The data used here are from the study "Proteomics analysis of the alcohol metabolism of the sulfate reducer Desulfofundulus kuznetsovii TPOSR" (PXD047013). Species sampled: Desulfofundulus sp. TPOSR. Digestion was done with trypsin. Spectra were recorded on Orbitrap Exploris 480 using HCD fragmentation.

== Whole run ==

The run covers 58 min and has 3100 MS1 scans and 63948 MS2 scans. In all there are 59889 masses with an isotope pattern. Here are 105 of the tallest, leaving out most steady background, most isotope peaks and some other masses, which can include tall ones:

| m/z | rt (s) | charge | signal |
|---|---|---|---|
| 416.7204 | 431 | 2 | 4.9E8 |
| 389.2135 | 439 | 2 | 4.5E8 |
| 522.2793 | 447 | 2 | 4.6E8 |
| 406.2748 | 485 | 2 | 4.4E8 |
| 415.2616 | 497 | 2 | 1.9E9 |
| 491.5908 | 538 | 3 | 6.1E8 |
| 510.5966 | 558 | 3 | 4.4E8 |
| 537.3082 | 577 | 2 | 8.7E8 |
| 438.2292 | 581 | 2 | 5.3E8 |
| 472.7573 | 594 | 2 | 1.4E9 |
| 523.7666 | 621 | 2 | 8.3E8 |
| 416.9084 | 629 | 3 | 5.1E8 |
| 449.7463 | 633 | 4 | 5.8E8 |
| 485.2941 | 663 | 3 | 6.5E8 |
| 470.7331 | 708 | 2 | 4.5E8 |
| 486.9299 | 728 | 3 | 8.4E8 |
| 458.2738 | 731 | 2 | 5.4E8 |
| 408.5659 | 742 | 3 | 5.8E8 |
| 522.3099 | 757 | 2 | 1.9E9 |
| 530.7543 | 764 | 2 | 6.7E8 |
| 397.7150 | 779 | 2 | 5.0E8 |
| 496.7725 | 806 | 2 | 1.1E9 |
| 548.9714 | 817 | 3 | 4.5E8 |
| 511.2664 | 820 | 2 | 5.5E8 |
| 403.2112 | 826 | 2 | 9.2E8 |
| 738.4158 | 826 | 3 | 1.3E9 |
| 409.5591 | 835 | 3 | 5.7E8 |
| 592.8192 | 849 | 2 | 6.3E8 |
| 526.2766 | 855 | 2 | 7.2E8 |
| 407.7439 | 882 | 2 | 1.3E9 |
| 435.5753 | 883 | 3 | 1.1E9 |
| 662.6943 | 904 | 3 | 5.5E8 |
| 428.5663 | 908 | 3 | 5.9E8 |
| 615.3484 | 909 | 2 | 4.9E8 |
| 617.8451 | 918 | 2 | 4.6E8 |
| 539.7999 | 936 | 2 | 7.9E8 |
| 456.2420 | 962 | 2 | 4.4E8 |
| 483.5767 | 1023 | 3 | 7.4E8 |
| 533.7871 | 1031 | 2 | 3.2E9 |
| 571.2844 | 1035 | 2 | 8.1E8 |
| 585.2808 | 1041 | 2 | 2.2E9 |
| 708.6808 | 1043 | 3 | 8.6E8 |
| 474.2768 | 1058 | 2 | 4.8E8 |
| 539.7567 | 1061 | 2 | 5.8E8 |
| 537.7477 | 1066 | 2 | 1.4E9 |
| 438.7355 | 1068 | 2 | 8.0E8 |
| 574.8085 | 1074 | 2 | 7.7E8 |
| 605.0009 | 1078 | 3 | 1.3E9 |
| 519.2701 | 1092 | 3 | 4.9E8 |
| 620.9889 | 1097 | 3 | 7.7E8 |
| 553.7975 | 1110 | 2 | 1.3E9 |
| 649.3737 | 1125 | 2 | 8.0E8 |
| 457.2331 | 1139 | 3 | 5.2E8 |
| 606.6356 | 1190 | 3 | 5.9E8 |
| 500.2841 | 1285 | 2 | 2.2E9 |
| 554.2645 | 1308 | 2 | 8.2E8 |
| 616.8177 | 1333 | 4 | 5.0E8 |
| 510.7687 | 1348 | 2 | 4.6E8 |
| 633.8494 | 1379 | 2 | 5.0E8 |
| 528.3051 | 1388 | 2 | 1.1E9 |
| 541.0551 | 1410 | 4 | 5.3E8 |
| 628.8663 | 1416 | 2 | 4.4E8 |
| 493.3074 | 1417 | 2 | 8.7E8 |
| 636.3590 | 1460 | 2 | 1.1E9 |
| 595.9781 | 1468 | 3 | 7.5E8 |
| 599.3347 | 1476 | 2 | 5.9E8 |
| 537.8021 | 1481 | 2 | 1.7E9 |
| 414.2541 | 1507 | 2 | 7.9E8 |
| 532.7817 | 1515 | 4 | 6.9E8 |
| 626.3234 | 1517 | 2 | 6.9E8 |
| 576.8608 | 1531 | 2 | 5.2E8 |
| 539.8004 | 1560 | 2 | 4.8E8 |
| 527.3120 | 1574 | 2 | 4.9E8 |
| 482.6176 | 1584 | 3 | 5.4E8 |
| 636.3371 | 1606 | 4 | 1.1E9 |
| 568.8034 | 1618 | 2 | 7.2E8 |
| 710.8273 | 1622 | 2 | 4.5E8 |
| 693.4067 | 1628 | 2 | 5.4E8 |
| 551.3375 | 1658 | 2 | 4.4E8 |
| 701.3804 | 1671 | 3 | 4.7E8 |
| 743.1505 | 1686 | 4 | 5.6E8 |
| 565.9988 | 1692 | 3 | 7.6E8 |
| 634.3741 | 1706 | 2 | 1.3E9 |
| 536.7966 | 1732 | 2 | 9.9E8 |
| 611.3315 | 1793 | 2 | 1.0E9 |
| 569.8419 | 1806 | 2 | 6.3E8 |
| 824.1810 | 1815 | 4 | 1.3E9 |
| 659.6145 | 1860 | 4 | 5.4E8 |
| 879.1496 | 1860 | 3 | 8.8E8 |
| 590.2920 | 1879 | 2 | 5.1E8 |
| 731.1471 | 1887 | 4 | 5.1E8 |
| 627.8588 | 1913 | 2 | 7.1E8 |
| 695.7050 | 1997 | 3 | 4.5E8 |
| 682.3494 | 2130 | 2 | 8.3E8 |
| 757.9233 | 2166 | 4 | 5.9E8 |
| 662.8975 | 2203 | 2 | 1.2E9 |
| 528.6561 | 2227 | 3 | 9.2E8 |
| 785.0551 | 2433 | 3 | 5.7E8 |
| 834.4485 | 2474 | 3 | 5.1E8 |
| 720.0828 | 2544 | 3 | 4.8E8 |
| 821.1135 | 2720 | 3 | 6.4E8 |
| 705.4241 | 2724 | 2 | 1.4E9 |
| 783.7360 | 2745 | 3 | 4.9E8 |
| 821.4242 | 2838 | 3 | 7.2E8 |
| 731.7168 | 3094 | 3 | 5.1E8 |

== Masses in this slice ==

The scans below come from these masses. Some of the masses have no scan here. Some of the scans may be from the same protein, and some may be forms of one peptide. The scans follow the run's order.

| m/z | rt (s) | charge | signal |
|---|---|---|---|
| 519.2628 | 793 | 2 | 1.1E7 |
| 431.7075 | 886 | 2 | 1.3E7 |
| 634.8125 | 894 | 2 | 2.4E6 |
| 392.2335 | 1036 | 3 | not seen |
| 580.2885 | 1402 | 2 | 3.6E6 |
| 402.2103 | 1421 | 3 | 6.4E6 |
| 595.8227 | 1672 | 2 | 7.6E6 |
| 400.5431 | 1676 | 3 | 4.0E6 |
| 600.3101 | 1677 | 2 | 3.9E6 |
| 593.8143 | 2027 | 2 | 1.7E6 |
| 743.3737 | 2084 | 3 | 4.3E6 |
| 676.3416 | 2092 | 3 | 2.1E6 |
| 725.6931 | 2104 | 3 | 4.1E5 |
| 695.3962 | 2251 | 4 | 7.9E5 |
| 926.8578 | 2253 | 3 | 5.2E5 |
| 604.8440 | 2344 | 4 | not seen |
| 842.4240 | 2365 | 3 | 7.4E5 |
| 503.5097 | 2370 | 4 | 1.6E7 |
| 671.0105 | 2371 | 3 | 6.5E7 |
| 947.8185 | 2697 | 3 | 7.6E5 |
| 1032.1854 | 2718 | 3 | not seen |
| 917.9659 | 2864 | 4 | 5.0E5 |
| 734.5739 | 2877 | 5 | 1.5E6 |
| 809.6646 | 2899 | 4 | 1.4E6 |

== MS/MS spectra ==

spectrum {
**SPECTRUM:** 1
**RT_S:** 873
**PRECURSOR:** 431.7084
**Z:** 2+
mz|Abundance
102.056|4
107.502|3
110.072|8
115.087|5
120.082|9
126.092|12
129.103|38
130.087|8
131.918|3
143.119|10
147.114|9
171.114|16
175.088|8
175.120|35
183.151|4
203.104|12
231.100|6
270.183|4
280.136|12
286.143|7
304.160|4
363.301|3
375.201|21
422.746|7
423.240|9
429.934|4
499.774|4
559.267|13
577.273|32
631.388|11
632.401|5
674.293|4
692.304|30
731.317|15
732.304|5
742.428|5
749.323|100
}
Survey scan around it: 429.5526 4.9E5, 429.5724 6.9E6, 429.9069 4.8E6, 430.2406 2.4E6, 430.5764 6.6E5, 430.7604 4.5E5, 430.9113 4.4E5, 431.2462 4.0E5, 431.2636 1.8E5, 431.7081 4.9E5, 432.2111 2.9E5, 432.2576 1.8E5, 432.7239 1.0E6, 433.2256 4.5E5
What each peak is:
mz,ion
102.056,imm E
143.119,a2
171.114,b2
175.120,y1
280.136,y4-H2O^2
286.143,b3
304.160,y2
375.201,y3
559.267,y4-H2O
577.273,y4
674.293,y5-H2O
692.304,y5
731.317,y6-H2O
732.304,y6-NH3
749.323,y6
Rank 1: LGDW[Oxidation]AER [probable]

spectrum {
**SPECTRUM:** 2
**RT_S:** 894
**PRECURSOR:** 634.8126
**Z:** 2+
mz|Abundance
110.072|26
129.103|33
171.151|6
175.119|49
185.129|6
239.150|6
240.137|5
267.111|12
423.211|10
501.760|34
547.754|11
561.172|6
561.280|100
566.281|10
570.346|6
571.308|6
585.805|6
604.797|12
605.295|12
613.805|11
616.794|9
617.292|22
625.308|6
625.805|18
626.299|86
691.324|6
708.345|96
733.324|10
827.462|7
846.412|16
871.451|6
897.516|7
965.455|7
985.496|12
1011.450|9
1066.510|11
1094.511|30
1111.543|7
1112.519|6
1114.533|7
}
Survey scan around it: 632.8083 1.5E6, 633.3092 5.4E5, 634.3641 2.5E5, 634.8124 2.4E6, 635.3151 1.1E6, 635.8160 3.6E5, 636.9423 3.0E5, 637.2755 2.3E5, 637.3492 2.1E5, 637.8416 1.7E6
What each peak is:
mz,ion
110.072,imm H
175.119,y1
267.111,b2
423.211,b3
501.760,y8^2
547.754,b9^2
561.280,y4
566.281,y9^2
625.805,p-H2O^2
626.299,p-NH3^2
691.324,b6-NH3
708.345,b6
733.324,y6
846.412,y7
965.455,b8
985.496,y8-NH3
1066.510,a9
1094.511,b9
1114.533,y9-NH3
Rank 1: HERLGDWAER [confident]

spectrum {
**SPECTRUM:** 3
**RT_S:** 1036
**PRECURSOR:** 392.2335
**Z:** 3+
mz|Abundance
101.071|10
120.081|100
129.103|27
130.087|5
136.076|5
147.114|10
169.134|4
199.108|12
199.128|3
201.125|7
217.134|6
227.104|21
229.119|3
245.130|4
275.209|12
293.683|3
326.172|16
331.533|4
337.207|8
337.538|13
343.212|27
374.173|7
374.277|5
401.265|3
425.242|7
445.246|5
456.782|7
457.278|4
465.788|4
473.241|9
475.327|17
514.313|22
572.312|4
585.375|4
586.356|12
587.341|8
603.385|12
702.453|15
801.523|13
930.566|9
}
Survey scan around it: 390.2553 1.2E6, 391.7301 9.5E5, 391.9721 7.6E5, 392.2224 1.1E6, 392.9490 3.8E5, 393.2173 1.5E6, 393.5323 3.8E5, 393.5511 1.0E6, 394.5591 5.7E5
What each peak is:
mz,ion
101.071,imm Q
120.081,imm F
129.103,y1-H2O
130.087,y1-NH3
147.114,y1
199.108,internal PE-CO
201.125,internal TV
217.134,a2
227.104,internal PE
229.119,internal EV
245.130,b2
275.209,y2
293.683,y5-NH3^2
326.172,internal PEV
343.212,y9^3
374.173,b3
374.277,y3
401.265,y7^2
425.242,internal PEVV
445.246,a4
456.782,y8-H2O^2
457.278,y8-NH3^2
465.788,y8^2
473.241,b4
475.327,y4
514.313,y9^2
572.312,b5
585.375,y5-H2O
586.356,y5-NH3
603.385,y5
702.453,y6
801.523,y7
930.566,y8
Rank 1: FPEVVQTVKK [confident]

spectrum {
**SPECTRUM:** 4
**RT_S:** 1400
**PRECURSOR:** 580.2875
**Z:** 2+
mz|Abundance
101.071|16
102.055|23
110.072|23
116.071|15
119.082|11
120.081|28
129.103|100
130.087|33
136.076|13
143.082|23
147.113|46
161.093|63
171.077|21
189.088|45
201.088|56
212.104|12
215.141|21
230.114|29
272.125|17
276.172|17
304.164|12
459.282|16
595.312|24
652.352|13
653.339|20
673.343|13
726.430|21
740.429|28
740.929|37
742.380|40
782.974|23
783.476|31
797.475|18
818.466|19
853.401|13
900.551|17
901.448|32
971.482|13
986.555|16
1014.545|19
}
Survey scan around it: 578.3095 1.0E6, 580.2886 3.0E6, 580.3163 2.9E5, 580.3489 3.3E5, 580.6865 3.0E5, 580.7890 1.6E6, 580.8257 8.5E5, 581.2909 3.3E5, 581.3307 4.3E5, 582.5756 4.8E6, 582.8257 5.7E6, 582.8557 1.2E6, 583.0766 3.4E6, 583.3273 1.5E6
What each peak is:
mz,ion
101.071,imm Q
102.055,imm E
120.081,imm F
161.093,a2
171.077,b2-H2O
189.088,b2
201.088,y2-H2O
272.125,b3-H2O
595.312,y5
742.380,y6
853.401,y7-NH3
971.482,y8
Rank 1: TSTQFKFTEA [likely]

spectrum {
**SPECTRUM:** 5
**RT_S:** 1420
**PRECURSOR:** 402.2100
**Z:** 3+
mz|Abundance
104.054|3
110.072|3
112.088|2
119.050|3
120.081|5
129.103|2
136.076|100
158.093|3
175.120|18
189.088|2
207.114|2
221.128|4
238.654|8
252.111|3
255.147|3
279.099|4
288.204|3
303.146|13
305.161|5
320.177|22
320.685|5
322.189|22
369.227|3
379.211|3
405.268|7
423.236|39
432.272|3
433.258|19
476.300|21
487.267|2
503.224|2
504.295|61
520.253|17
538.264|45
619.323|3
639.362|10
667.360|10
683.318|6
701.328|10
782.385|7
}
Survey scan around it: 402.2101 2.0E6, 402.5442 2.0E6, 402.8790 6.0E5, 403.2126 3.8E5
What each peak is:
mz,ion
112.088,imm R-NH3
120.081,imm F
136.076,imm Y
158.093,y1-NH3
175.120,y1
279.099,internal YD
303.146,b2-NH3
305.161,y2-NH3
320.177,b2
322.189,y2
423.236,y3
433.258,b3
476.300,a4
487.267,b4-NH3
504.295,b4
520.253,y4-H2O
538.264,y4
639.362,a5
667.360,b5
683.318,y5-H2O
701.328,y5
782.385,b6
Rank 1: YRLAYDTFR [confident]

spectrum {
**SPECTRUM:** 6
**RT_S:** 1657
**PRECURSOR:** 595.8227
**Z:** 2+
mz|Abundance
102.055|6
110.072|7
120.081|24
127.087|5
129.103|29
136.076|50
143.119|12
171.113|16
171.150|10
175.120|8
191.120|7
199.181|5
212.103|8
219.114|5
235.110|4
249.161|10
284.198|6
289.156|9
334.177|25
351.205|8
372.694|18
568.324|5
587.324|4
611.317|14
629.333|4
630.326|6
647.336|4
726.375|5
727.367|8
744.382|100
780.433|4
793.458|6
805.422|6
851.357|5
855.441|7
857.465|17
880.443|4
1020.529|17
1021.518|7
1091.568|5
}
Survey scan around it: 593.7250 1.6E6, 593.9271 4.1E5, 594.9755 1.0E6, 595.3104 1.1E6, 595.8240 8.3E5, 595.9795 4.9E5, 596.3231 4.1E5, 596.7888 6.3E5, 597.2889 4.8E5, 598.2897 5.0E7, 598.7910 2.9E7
What each peak is:
mz,ion
120.081,imm F
136.076,imm Y
143.119,a2
171.113,b2
175.120,y1
212.103,internal PN
235.110,internal AY
334.177,b3
372.694,y6^2
744.382,y6
857.465,y7
1020.529,y8
1091.568,y9
Rank 1: VAYLPNNFPR [confident]

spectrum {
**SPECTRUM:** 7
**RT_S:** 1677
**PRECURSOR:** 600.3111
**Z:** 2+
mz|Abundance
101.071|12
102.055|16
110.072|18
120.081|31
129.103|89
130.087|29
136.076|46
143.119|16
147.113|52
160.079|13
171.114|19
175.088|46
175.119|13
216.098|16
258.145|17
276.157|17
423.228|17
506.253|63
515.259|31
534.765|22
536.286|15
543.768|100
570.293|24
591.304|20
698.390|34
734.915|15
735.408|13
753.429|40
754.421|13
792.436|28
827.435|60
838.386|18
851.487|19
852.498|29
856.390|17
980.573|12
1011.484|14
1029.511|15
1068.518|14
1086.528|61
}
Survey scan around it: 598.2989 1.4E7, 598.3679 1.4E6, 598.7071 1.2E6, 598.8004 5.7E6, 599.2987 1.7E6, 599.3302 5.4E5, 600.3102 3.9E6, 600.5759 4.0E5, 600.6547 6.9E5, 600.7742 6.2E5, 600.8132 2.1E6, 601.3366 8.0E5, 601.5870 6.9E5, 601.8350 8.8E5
What each peak is:
mz,ion
102.055,imm E
120.081,imm F
129.103,y1-H2O
130.087,y1-NH3
143.119,a2
147.113,y1
171.114,b2
258.145,y2-H2O
276.157,y2
423.228,y3
506.253,y7-H2O^2
515.259,y7^2
534.765,y8-H2O^2
543.768,y8^2
570.293,y4
591.304,p-H2O^2
698.390,y5
827.435,y6
1029.511,y7
1068.518,y8-H2O
1086.528,y8
Rank 1: IGW[Oxidation]EKFFEK [probable]

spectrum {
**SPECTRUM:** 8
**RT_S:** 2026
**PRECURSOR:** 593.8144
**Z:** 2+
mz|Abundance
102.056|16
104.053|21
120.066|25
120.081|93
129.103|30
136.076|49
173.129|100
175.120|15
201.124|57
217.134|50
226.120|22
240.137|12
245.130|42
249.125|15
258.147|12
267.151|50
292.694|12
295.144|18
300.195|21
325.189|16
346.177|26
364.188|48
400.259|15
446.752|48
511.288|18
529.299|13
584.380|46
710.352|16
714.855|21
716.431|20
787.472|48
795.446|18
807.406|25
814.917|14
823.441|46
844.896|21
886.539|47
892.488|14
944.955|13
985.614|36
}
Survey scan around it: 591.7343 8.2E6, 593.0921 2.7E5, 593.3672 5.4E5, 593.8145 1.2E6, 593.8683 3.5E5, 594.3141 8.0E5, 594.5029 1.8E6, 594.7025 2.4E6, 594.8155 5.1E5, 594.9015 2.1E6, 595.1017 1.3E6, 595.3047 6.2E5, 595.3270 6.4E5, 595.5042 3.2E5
What each peak is:
mz,ion
102.056,y1-H2O
120.066,y1
120.081,imm F
249.125,y2-H2O
267.151,a2
295.144,b2
346.177,y3-H2O
364.188,y3
400.259,internal KTGI
710.352,b6
795.446,a7
823.441,b7
892.488,y8
Rank 1: FFEKTGIPFT [likely]

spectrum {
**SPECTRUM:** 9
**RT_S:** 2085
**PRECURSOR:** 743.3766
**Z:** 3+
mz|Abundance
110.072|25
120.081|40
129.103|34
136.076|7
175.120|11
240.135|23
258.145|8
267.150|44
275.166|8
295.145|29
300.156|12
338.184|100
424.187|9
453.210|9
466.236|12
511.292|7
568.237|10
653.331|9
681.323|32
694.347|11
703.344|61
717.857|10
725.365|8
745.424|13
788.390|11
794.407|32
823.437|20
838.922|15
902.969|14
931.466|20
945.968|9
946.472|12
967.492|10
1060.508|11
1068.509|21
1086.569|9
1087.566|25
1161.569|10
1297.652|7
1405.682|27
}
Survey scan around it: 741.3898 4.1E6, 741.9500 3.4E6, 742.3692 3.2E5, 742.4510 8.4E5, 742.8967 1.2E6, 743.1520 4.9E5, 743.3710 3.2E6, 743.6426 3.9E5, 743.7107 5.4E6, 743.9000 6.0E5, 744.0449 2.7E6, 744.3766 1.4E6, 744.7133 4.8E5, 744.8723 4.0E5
What each peak is:
mz,ion
110.072,imm H
120.081,imm F
136.076,imm Y
175.120,y1
240.135,internal EK-H2O
258.145,internal EK
267.150,a2
295.145,b2
338.184,y2
424.187,b3
453.210,y3
466.236,y7^2
568.237,y4
653.331,b5
681.323,y5
694.347,y17^3
703.344,y11^2
717.857,b12^2
725.365,internal PFTEHL
788.390,y13^2
794.407,y6
823.437,b7
838.922,y14^2
902.969,y15^2
931.466,y7
945.968,b16^2
946.472,b16^2 13C
967.492,y16^2
1060.508,y8
1297.652,b11
1405.682,y11
Rank 1: FFEKTGIPFTEHLIDDYR [confident]

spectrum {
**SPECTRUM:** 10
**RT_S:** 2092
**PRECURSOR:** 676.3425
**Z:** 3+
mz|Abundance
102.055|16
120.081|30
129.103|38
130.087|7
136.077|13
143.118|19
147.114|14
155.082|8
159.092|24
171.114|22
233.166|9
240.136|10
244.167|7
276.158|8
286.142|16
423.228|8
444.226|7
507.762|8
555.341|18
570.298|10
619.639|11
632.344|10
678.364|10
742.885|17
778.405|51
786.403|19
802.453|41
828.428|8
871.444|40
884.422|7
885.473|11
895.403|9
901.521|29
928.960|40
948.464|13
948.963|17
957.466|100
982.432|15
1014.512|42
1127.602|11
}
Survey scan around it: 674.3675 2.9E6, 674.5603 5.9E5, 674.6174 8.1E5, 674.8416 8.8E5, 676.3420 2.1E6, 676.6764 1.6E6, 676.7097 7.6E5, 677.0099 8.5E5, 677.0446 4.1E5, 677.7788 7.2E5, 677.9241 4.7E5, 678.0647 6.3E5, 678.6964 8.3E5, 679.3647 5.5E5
What each peak is: no ion series assigned
Rank 1: unidentified

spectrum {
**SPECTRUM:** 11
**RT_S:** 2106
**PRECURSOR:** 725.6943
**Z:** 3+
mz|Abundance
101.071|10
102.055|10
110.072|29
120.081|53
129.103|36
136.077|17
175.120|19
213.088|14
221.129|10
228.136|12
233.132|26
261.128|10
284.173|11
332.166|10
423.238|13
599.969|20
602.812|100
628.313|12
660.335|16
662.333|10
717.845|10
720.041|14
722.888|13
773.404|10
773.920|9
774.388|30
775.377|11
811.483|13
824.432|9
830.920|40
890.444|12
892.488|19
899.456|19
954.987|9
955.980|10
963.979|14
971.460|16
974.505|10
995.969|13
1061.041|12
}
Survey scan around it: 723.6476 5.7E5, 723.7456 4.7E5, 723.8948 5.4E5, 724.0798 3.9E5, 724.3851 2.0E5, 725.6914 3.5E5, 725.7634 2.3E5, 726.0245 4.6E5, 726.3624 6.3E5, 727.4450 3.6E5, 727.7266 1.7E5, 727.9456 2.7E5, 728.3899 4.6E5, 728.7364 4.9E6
What each peak is:
mz,ion
102.055,imm E
110.072,imm H
120.081,imm F
136.077,imm Y
175.120,y1
221.129,a2
261.128,y4-NH3^2
423.238,y3
599.969,y14^3
602.812,y9^2
628.313,b5
660.335,y10^2
717.845,y11^2
774.388,y12^2
830.920,y13^2
890.444,y14-H2O^2
899.456,y14^2
954.987,y15-H2O^2
963.979,y15^2
971.460,b8
Rank 1: FTEHLIDDYRLAYDTFR [confident]

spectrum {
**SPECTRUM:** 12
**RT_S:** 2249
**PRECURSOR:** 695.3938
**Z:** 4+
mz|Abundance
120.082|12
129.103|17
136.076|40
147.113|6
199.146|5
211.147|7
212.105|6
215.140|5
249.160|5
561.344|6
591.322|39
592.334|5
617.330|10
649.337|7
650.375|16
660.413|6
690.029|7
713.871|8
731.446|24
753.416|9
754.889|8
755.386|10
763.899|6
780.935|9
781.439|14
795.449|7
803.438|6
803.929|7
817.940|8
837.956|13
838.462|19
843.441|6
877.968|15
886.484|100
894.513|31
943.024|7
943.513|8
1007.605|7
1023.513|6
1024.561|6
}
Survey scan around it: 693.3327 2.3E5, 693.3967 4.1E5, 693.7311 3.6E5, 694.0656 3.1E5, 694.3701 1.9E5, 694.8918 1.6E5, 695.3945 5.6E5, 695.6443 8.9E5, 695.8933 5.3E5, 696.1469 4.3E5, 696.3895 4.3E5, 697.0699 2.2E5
What each peak is:
mz,ion
120.082,imm F
129.103,y1-H2O
136.076,imm Y
147.113,y1
199.146,internal VV
211.147,internal LP
212.105,internal PN
561.344,b5
591.322,y15^3
650.375,y11^2
660.413,b6
731.446,b7
780.935,y13^2
781.439,y13^2 13C
837.956,y14^2
838.462,y14^2 13C
877.968,y15-NH3^2
886.484,y15^2
894.513,b8
943.024,y16^2
1007.605,b9
1024.561,y17^2
Rank 1: FSKVVVAYLPNNFPRFPEVVQTVK [probable]

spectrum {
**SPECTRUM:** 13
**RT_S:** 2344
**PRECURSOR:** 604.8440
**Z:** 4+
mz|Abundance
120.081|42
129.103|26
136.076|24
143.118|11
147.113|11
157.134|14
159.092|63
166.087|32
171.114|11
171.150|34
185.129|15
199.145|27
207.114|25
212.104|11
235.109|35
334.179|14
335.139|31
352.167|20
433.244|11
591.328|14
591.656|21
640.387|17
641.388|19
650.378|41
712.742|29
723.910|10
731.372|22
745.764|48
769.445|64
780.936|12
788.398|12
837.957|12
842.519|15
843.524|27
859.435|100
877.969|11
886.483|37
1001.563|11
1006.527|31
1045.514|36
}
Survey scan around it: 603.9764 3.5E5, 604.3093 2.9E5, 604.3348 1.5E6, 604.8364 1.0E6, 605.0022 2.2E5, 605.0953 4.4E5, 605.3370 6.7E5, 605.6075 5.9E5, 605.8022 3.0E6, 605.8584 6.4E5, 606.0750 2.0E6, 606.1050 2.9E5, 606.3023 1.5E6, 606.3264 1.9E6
Compared with scan 12, the neutral mass is about 362.20 Da lighter. The peaks in common include that scan's y1, y11^2, y13^2, y14^2, y15^2 and y15^3. Moved by the same mass: that scan's b5 to 199.145 (b2 here).
What each peak is:
mz,ion
120.081,imm F
129.103,y1-H2O
136.076,imm Y
147.113,y1
171.150,a2
199.145,b2
334.179,internal VAY
433.244,internal VVAY
591.328,y15^3
591.656,y15^3 13C
650.378,y11^2
723.910,y12^2
780.936,y13^2
837.957,y14^2
877.969,y15-NH3^2
886.483,y15^2
Rank 1: VVVAYLPNNFPRFPEVVQTVK [probable]

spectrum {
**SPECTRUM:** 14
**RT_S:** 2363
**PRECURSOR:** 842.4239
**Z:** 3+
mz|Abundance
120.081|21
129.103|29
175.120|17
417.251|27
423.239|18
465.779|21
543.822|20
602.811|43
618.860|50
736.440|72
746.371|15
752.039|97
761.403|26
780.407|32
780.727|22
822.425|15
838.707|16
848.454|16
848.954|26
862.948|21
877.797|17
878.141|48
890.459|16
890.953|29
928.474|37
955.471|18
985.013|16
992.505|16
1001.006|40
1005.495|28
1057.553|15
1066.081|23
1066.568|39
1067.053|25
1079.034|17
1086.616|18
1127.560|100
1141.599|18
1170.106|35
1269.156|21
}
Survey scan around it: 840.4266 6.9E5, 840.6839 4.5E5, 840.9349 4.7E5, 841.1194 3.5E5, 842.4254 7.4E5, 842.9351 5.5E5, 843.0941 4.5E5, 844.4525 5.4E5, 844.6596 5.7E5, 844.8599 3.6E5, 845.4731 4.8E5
What each peak is:
mz,ion
120.081,imm F
175.120,y1
423.239,y3
602.811,y9^2
746.371,b7
752.039,y18^3
890.459,y14^2
890.953,y14^2 13C
1005.495,y16^2
1079.034,y17^2
1127.560,y18^2
Rank 1: TGIPFTEHLID[Dehydrated]DYRLAYDTFR [unlikely] or TGIPFTEHLIDD[Dehydrated]YRLAYDTFR [unlikely]
The site of the modification is ambiguous.

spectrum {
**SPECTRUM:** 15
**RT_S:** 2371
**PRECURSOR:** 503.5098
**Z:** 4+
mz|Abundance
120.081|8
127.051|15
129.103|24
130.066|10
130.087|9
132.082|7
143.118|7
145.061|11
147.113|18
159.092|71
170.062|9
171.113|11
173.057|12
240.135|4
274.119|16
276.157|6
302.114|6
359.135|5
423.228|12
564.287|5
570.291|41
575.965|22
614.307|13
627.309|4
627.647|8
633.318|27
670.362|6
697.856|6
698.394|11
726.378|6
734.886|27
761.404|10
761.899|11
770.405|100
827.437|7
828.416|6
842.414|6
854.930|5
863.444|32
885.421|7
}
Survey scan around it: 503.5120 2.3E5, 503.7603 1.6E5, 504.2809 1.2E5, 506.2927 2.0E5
Compared with scan 7, this peptide measures about 811.40 Da heavier. Shared peaks include scan 7's b2, y1, y2, y3, y4, y5 and y6.
What each peak is:
mz,ion
120.081,imm F
129.103,y1-H2O
130.066,y2-NH3^2
130.087,y1-NH3
143.118,a2
145.061,internal GD-CO
147.113,y1
159.092,imm W
171.113,b2
173.057,internal GD
274.119,internal DW-CO
276.157,y2
302.114,internal DW
359.135,internal GDW
423.228,y3
570.291,y4
575.965,y13^3
614.307,y14^3
633.318,y15^3
670.362,y10^2
698.394,y5
726.378,y11-NH3^2
734.886,y11^2
761.404,y12-H2O^2
761.899,y12-NH3^2
770.405,y12^2
827.437,y6
828.416,b7
854.930,y13-NH3^2
863.444,y13^2
Rank 1: LGDWAERIGWEKFFEK [confident]

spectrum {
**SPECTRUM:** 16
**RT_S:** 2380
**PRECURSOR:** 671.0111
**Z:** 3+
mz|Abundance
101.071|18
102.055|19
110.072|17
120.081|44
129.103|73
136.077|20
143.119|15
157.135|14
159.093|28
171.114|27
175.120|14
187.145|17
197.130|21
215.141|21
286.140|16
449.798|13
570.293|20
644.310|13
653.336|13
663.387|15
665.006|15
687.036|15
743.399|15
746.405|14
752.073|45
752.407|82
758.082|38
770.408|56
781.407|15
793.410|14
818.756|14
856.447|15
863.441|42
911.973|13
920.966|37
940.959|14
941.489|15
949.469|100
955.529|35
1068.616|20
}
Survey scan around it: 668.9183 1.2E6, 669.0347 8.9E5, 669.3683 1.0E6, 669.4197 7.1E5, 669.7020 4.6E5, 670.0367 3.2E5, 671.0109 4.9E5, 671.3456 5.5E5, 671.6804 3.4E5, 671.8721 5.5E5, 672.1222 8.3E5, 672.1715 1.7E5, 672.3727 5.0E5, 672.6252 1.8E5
The same neutral mass as scan 15, at another charge and at about the same time. Shared peaks include that scan's b2, y4, y12^2 and y13^2.
What each peak is:
mz,ion
102.055,imm E
120.081,imm F
129.103,y1-H2O
143.119,a2
159.093,imm W
171.114,b2
286.140,b3
570.293,y4
665.006,p-H2O^3
770.408,y12^2
863.441,y13^2
920.966,y14^2
940.959,y15-NH3^2
941.489,b8
949.469,y15^2
Rank 1: LGDWAERIGWEKFFEK [probable]

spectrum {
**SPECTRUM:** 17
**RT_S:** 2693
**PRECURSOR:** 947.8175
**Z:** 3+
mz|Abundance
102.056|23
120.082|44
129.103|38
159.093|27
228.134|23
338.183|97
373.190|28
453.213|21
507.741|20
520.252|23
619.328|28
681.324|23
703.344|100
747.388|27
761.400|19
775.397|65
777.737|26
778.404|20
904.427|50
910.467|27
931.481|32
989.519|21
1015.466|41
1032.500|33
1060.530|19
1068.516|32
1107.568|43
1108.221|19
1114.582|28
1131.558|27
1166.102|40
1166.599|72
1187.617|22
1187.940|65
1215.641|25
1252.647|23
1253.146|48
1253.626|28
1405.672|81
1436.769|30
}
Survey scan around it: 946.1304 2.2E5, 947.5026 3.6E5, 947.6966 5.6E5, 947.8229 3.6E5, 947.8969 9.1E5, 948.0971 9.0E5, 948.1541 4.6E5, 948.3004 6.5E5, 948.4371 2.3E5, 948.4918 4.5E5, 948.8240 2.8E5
Relative to scan 9, this peptide measures about 613.32 Da heavier. Shared peaks include that scan's y2, y3, y5, y7, y8, y11 and y11^2. Moved by the same mass, divided by the ion's charge: scan 9's b7 to 1436.769 (b12 here), b16^2 to 1252.647 (b21^2 here).
What each peak is:
mz,ion
102.056,imm E
120.082,imm F
159.093,imm W
338.183,y2
453.213,y3
681.324,y5
703.344,y11^2
761.400,b6
931.481,y7
1032.500,y17-NH3^2
1060.530,y8
1114.582,y18^2
1252.647,b21^2
1253.146,b21^2 13C
1405.672,y11
1436.769,b12
Rank 1: IGWEKFFEKTGIPFTEHLIDDYR [probable]

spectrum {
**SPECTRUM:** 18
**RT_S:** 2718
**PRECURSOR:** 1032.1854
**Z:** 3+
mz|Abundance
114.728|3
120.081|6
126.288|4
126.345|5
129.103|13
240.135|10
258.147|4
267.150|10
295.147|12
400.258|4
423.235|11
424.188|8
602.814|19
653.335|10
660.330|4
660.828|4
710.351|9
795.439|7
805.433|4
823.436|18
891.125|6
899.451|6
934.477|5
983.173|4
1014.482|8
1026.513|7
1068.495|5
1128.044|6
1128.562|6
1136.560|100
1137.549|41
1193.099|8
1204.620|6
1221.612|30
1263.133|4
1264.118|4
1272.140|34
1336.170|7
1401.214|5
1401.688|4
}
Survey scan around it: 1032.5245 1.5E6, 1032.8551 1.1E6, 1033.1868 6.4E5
Compared with scan 9, the neutral mass is about 866.43 Da heavier. The peaks in common include scan 9's b2, b3, b5 and b7. Moved by the same mass, divided by the ion's charge: that scan's y2 to 1204.620 (y9 here), y7^2 to 899.451 (y14^2 here), y11^2 to 1136.560 (y18^2 here), y13^2 to 1221.612 (y20^2 here), y14^2 to 1272.140 (y21^2 here).
What each peak is:
mz,ion
120.081,imm F
240.135,internal EK-H2O
258.147,internal EK
267.150,a2
295.147,b2
400.258,internal KTGI
423.235,y3
424.188,b3
602.814,y9^2
653.335,b5
660.330,y10^2
660.828,y10^2 13C
710.351,b6
795.439,a7
805.433,b7-H2O
823.436,b7
891.125,y22^3
899.451,y14^2
1014.482,y16^2
1026.513,p-NH3^3
1128.044,y18-NH3^2
1136.560,y18^2
1193.099,y19^2
1204.620,y9
1221.612,y20^2
1263.133,y21-H2O^2
1272.140,y21^2
1336.170,y22^2
Rank 1: FFEKTGIPFTEHLIDDYRLAYDTFR [probable]

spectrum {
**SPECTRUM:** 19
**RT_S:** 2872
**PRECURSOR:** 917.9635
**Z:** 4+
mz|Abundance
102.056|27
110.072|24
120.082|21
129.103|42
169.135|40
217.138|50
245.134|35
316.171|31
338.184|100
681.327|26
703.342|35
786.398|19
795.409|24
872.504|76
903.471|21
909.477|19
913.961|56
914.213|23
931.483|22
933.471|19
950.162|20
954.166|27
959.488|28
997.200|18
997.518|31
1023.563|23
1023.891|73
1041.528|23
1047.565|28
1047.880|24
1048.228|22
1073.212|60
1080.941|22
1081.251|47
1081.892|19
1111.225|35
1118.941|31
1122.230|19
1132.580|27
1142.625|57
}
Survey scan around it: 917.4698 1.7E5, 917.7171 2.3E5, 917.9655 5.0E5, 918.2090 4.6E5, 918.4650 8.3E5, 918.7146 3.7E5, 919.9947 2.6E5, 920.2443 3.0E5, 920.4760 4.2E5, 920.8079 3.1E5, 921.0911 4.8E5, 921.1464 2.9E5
Against scan 17, the neutral mass is about 827.39 Da heavier. The peaks in common include scan 17's y2, y5, y7 and y11^2.
What each peak is:
mz,ion
102.056,imm E
110.072,imm H
120.082,imm F
338.184,y2
681.327,y5
703.342,y11^2
786.398,b13-NH3^2
931.483,y7
1111.225,b28^3
1132.580,b19^2
Rank 1: LGDWAERIGWEKFFEKTGIPFTEHLIDDYR [possible]

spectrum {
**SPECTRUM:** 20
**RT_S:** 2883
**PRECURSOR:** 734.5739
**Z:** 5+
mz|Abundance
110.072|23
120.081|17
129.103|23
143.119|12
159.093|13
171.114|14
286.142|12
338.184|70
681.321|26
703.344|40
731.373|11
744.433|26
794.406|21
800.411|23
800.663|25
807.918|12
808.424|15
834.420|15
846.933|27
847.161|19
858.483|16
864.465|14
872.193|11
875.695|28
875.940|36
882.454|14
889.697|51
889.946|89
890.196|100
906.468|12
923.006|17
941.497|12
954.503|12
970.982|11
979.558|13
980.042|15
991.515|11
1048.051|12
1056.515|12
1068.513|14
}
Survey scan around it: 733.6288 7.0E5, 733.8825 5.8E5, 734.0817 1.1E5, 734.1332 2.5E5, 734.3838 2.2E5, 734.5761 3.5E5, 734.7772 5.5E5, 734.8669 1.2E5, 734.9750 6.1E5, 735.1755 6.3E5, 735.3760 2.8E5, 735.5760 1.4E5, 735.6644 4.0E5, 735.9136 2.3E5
Relative to scan 17, this peptide measures about 827.40 Da heavier. The peaks in common include that scan's y2, y5 and y11^2.
What each peak is:
mz,ion
110.072,imm H
120.081,imm F
143.119,a2
159.093,imm W
171.114,b2
286.142,b3
338.184,y2
681.321,y5
703.344,y11^2
794.406,y6
941.497,b8
Rank 1: LGDWAERIGWEKFFEKTGIPFTEHLIDDYR [possible]

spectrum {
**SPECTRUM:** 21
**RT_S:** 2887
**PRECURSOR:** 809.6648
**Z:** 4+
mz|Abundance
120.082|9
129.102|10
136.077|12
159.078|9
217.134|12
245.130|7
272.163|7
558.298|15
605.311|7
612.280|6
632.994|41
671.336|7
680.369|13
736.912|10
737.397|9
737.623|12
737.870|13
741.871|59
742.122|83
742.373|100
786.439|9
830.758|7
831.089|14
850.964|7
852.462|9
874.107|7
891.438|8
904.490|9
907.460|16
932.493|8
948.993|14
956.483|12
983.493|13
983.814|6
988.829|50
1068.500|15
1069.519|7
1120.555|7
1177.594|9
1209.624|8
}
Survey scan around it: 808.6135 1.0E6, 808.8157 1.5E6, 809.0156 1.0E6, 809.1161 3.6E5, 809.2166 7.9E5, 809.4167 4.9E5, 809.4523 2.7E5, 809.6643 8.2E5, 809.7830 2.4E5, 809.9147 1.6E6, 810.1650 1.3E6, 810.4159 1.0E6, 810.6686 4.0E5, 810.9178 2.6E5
What each peak is:
mz,ion
120.082,imm F
129.102,y1-H2O
136.077,imm Y
159.078,b2
272.163,b3
558.298,y9^2
612.280,internal PFTEH
632.994,y15^3
671.336,y16^3
741.871,y24^4
742.122,y24^4 13C
742.373,y24^4 13C2
830.758,y20^3
831.089,y20^3 13C
907.460,y22^3
948.993,y15^2
956.483,y23^3
988.829,y24^3
1120.555,y18^2
Rank 1: TGIPFTEHLIDDYRLAYDTFRTSTQFK [probable]

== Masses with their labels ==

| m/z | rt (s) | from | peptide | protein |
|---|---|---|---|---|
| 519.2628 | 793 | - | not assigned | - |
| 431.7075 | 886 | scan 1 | LGDW[Oxidation]AER | Dissimilatory sulfite reductase beta subunit (A0A1M6DA33) |
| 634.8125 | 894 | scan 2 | HERLGDWAER | Dissimilatory sulfite reductase beta subunit (A0A1M6DA33) |
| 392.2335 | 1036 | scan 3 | FPEVVQTVKK | Dissimilatory sulfite reductase beta subunit (A0A1M6DA33) |
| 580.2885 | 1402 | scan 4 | TSTQFKFTEA (uncertain) | Dissimilatory sulfite reductase beta subunit (A0A1M6DA33), if the peptide is right |
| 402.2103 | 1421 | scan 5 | YRLAYDTFR | Dissimilatory sulfite reductase beta subunit (A0A1M6DA33) |
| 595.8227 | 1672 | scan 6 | VAYLPNNFPR | Dissimilatory sulfite reductase beta subunit (A0A1M6DA33) |
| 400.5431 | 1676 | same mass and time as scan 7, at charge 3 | IGW[Oxidation]EKFFEK | Dissimilatory sulfite reductase beta subunit (A0A1M6DA33) |
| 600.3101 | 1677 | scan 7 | IGW[Oxidation]EKFFEK | Dissimilatory sulfite reductase beta subunit (A0A1M6DA33) |
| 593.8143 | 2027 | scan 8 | FFEKTGIPFT (uncertain) | Dissimilatory sulfite reductase beta subunit (A0A1M6DA33), if the peptide is right |
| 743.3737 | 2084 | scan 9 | FFEKTGIPFTEHLIDDYR | Dissimilatory sulfite reductase beta subunit (A0A1M6DA33) |
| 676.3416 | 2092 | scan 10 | not assigned | - |
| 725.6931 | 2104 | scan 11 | FTEHLIDDYRLAYDTFR | Dissimilatory sulfite reductase beta subunit (A0A1M6DA33) |
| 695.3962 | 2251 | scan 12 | FSKVVVAYLPNNFPRFPEVVQTVK | Dissimilatory sulfite reductase beta subunit (A0A1M6DA33) |
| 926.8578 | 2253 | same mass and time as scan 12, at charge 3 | FSKVVVAYLPNNFPRFPEVVQTVK | Dissimilatory sulfite reductase beta subunit (A0A1M6DA33) |
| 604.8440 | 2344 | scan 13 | VVVAYLPNNFPRFPEVVQTVK | Dissimilatory sulfite reductase beta subunit (A0A1M6DA33) |
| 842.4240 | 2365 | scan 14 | TGIPFTEHLID[Dehydrated]DYRLAYDTFR (only a guess) | Dissimilatory sulfite reductase beta subunit (A0A1M6DA33), if the peptide is right |
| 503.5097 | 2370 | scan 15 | LGDWAERIGWEKFFEK | Dissimilatory sulfite reductase beta subunit (A0A1M6DA33) |
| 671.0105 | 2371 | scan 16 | LGDWAERIGWEKFFEK | Dissimilatory sulfite reductase beta subunit (A0A1M6DA33) |
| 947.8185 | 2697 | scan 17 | IGWEKFFEKTGIPFTEHLIDDYR | Dissimilatory sulfite reductase beta subunit (A0A1M6DA33) |
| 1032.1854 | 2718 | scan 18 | FFEKTGIPFTEHLIDDYRLAYDTFR | Dissimilatory sulfite reductase beta subunit (A0A1M6DA33) |
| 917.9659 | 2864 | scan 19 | LGDWAERIGWEKFFEKTGIPFTEHLIDDYR (uncertain) | Dissimilatory sulfite reductase beta subunit (A0A1M6DA33), if the peptide is right |
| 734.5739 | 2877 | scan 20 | LGDWAERIGWEKFFEKTGIPFTEHLIDDYR (uncertain) | Dissimilatory sulfite reductase beta subunit (A0A1M6DA33), if the peptide is right |
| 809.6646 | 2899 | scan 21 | TGIPFTEHLIDDYRLAYDTFRTSTQFK | Dissimilatory sulfite reductase beta subunit (A0A1M6DA33) |

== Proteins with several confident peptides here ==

- Scans 1, 2, 3, 5, 6, 7, 9, 11, 12, 13, 15, 16, 17, 18 and 21: 14 peptides of Dissimilatory sulfite reductase beta subunit (SAMN02745219_00873, A0A1M6DA33, Desulfofundulus thermosubterraneus). These scans cover residues 298-322 and 334-379 of its 395 residues. Scans 4, 8, 14, 19 and 20 may belong here too.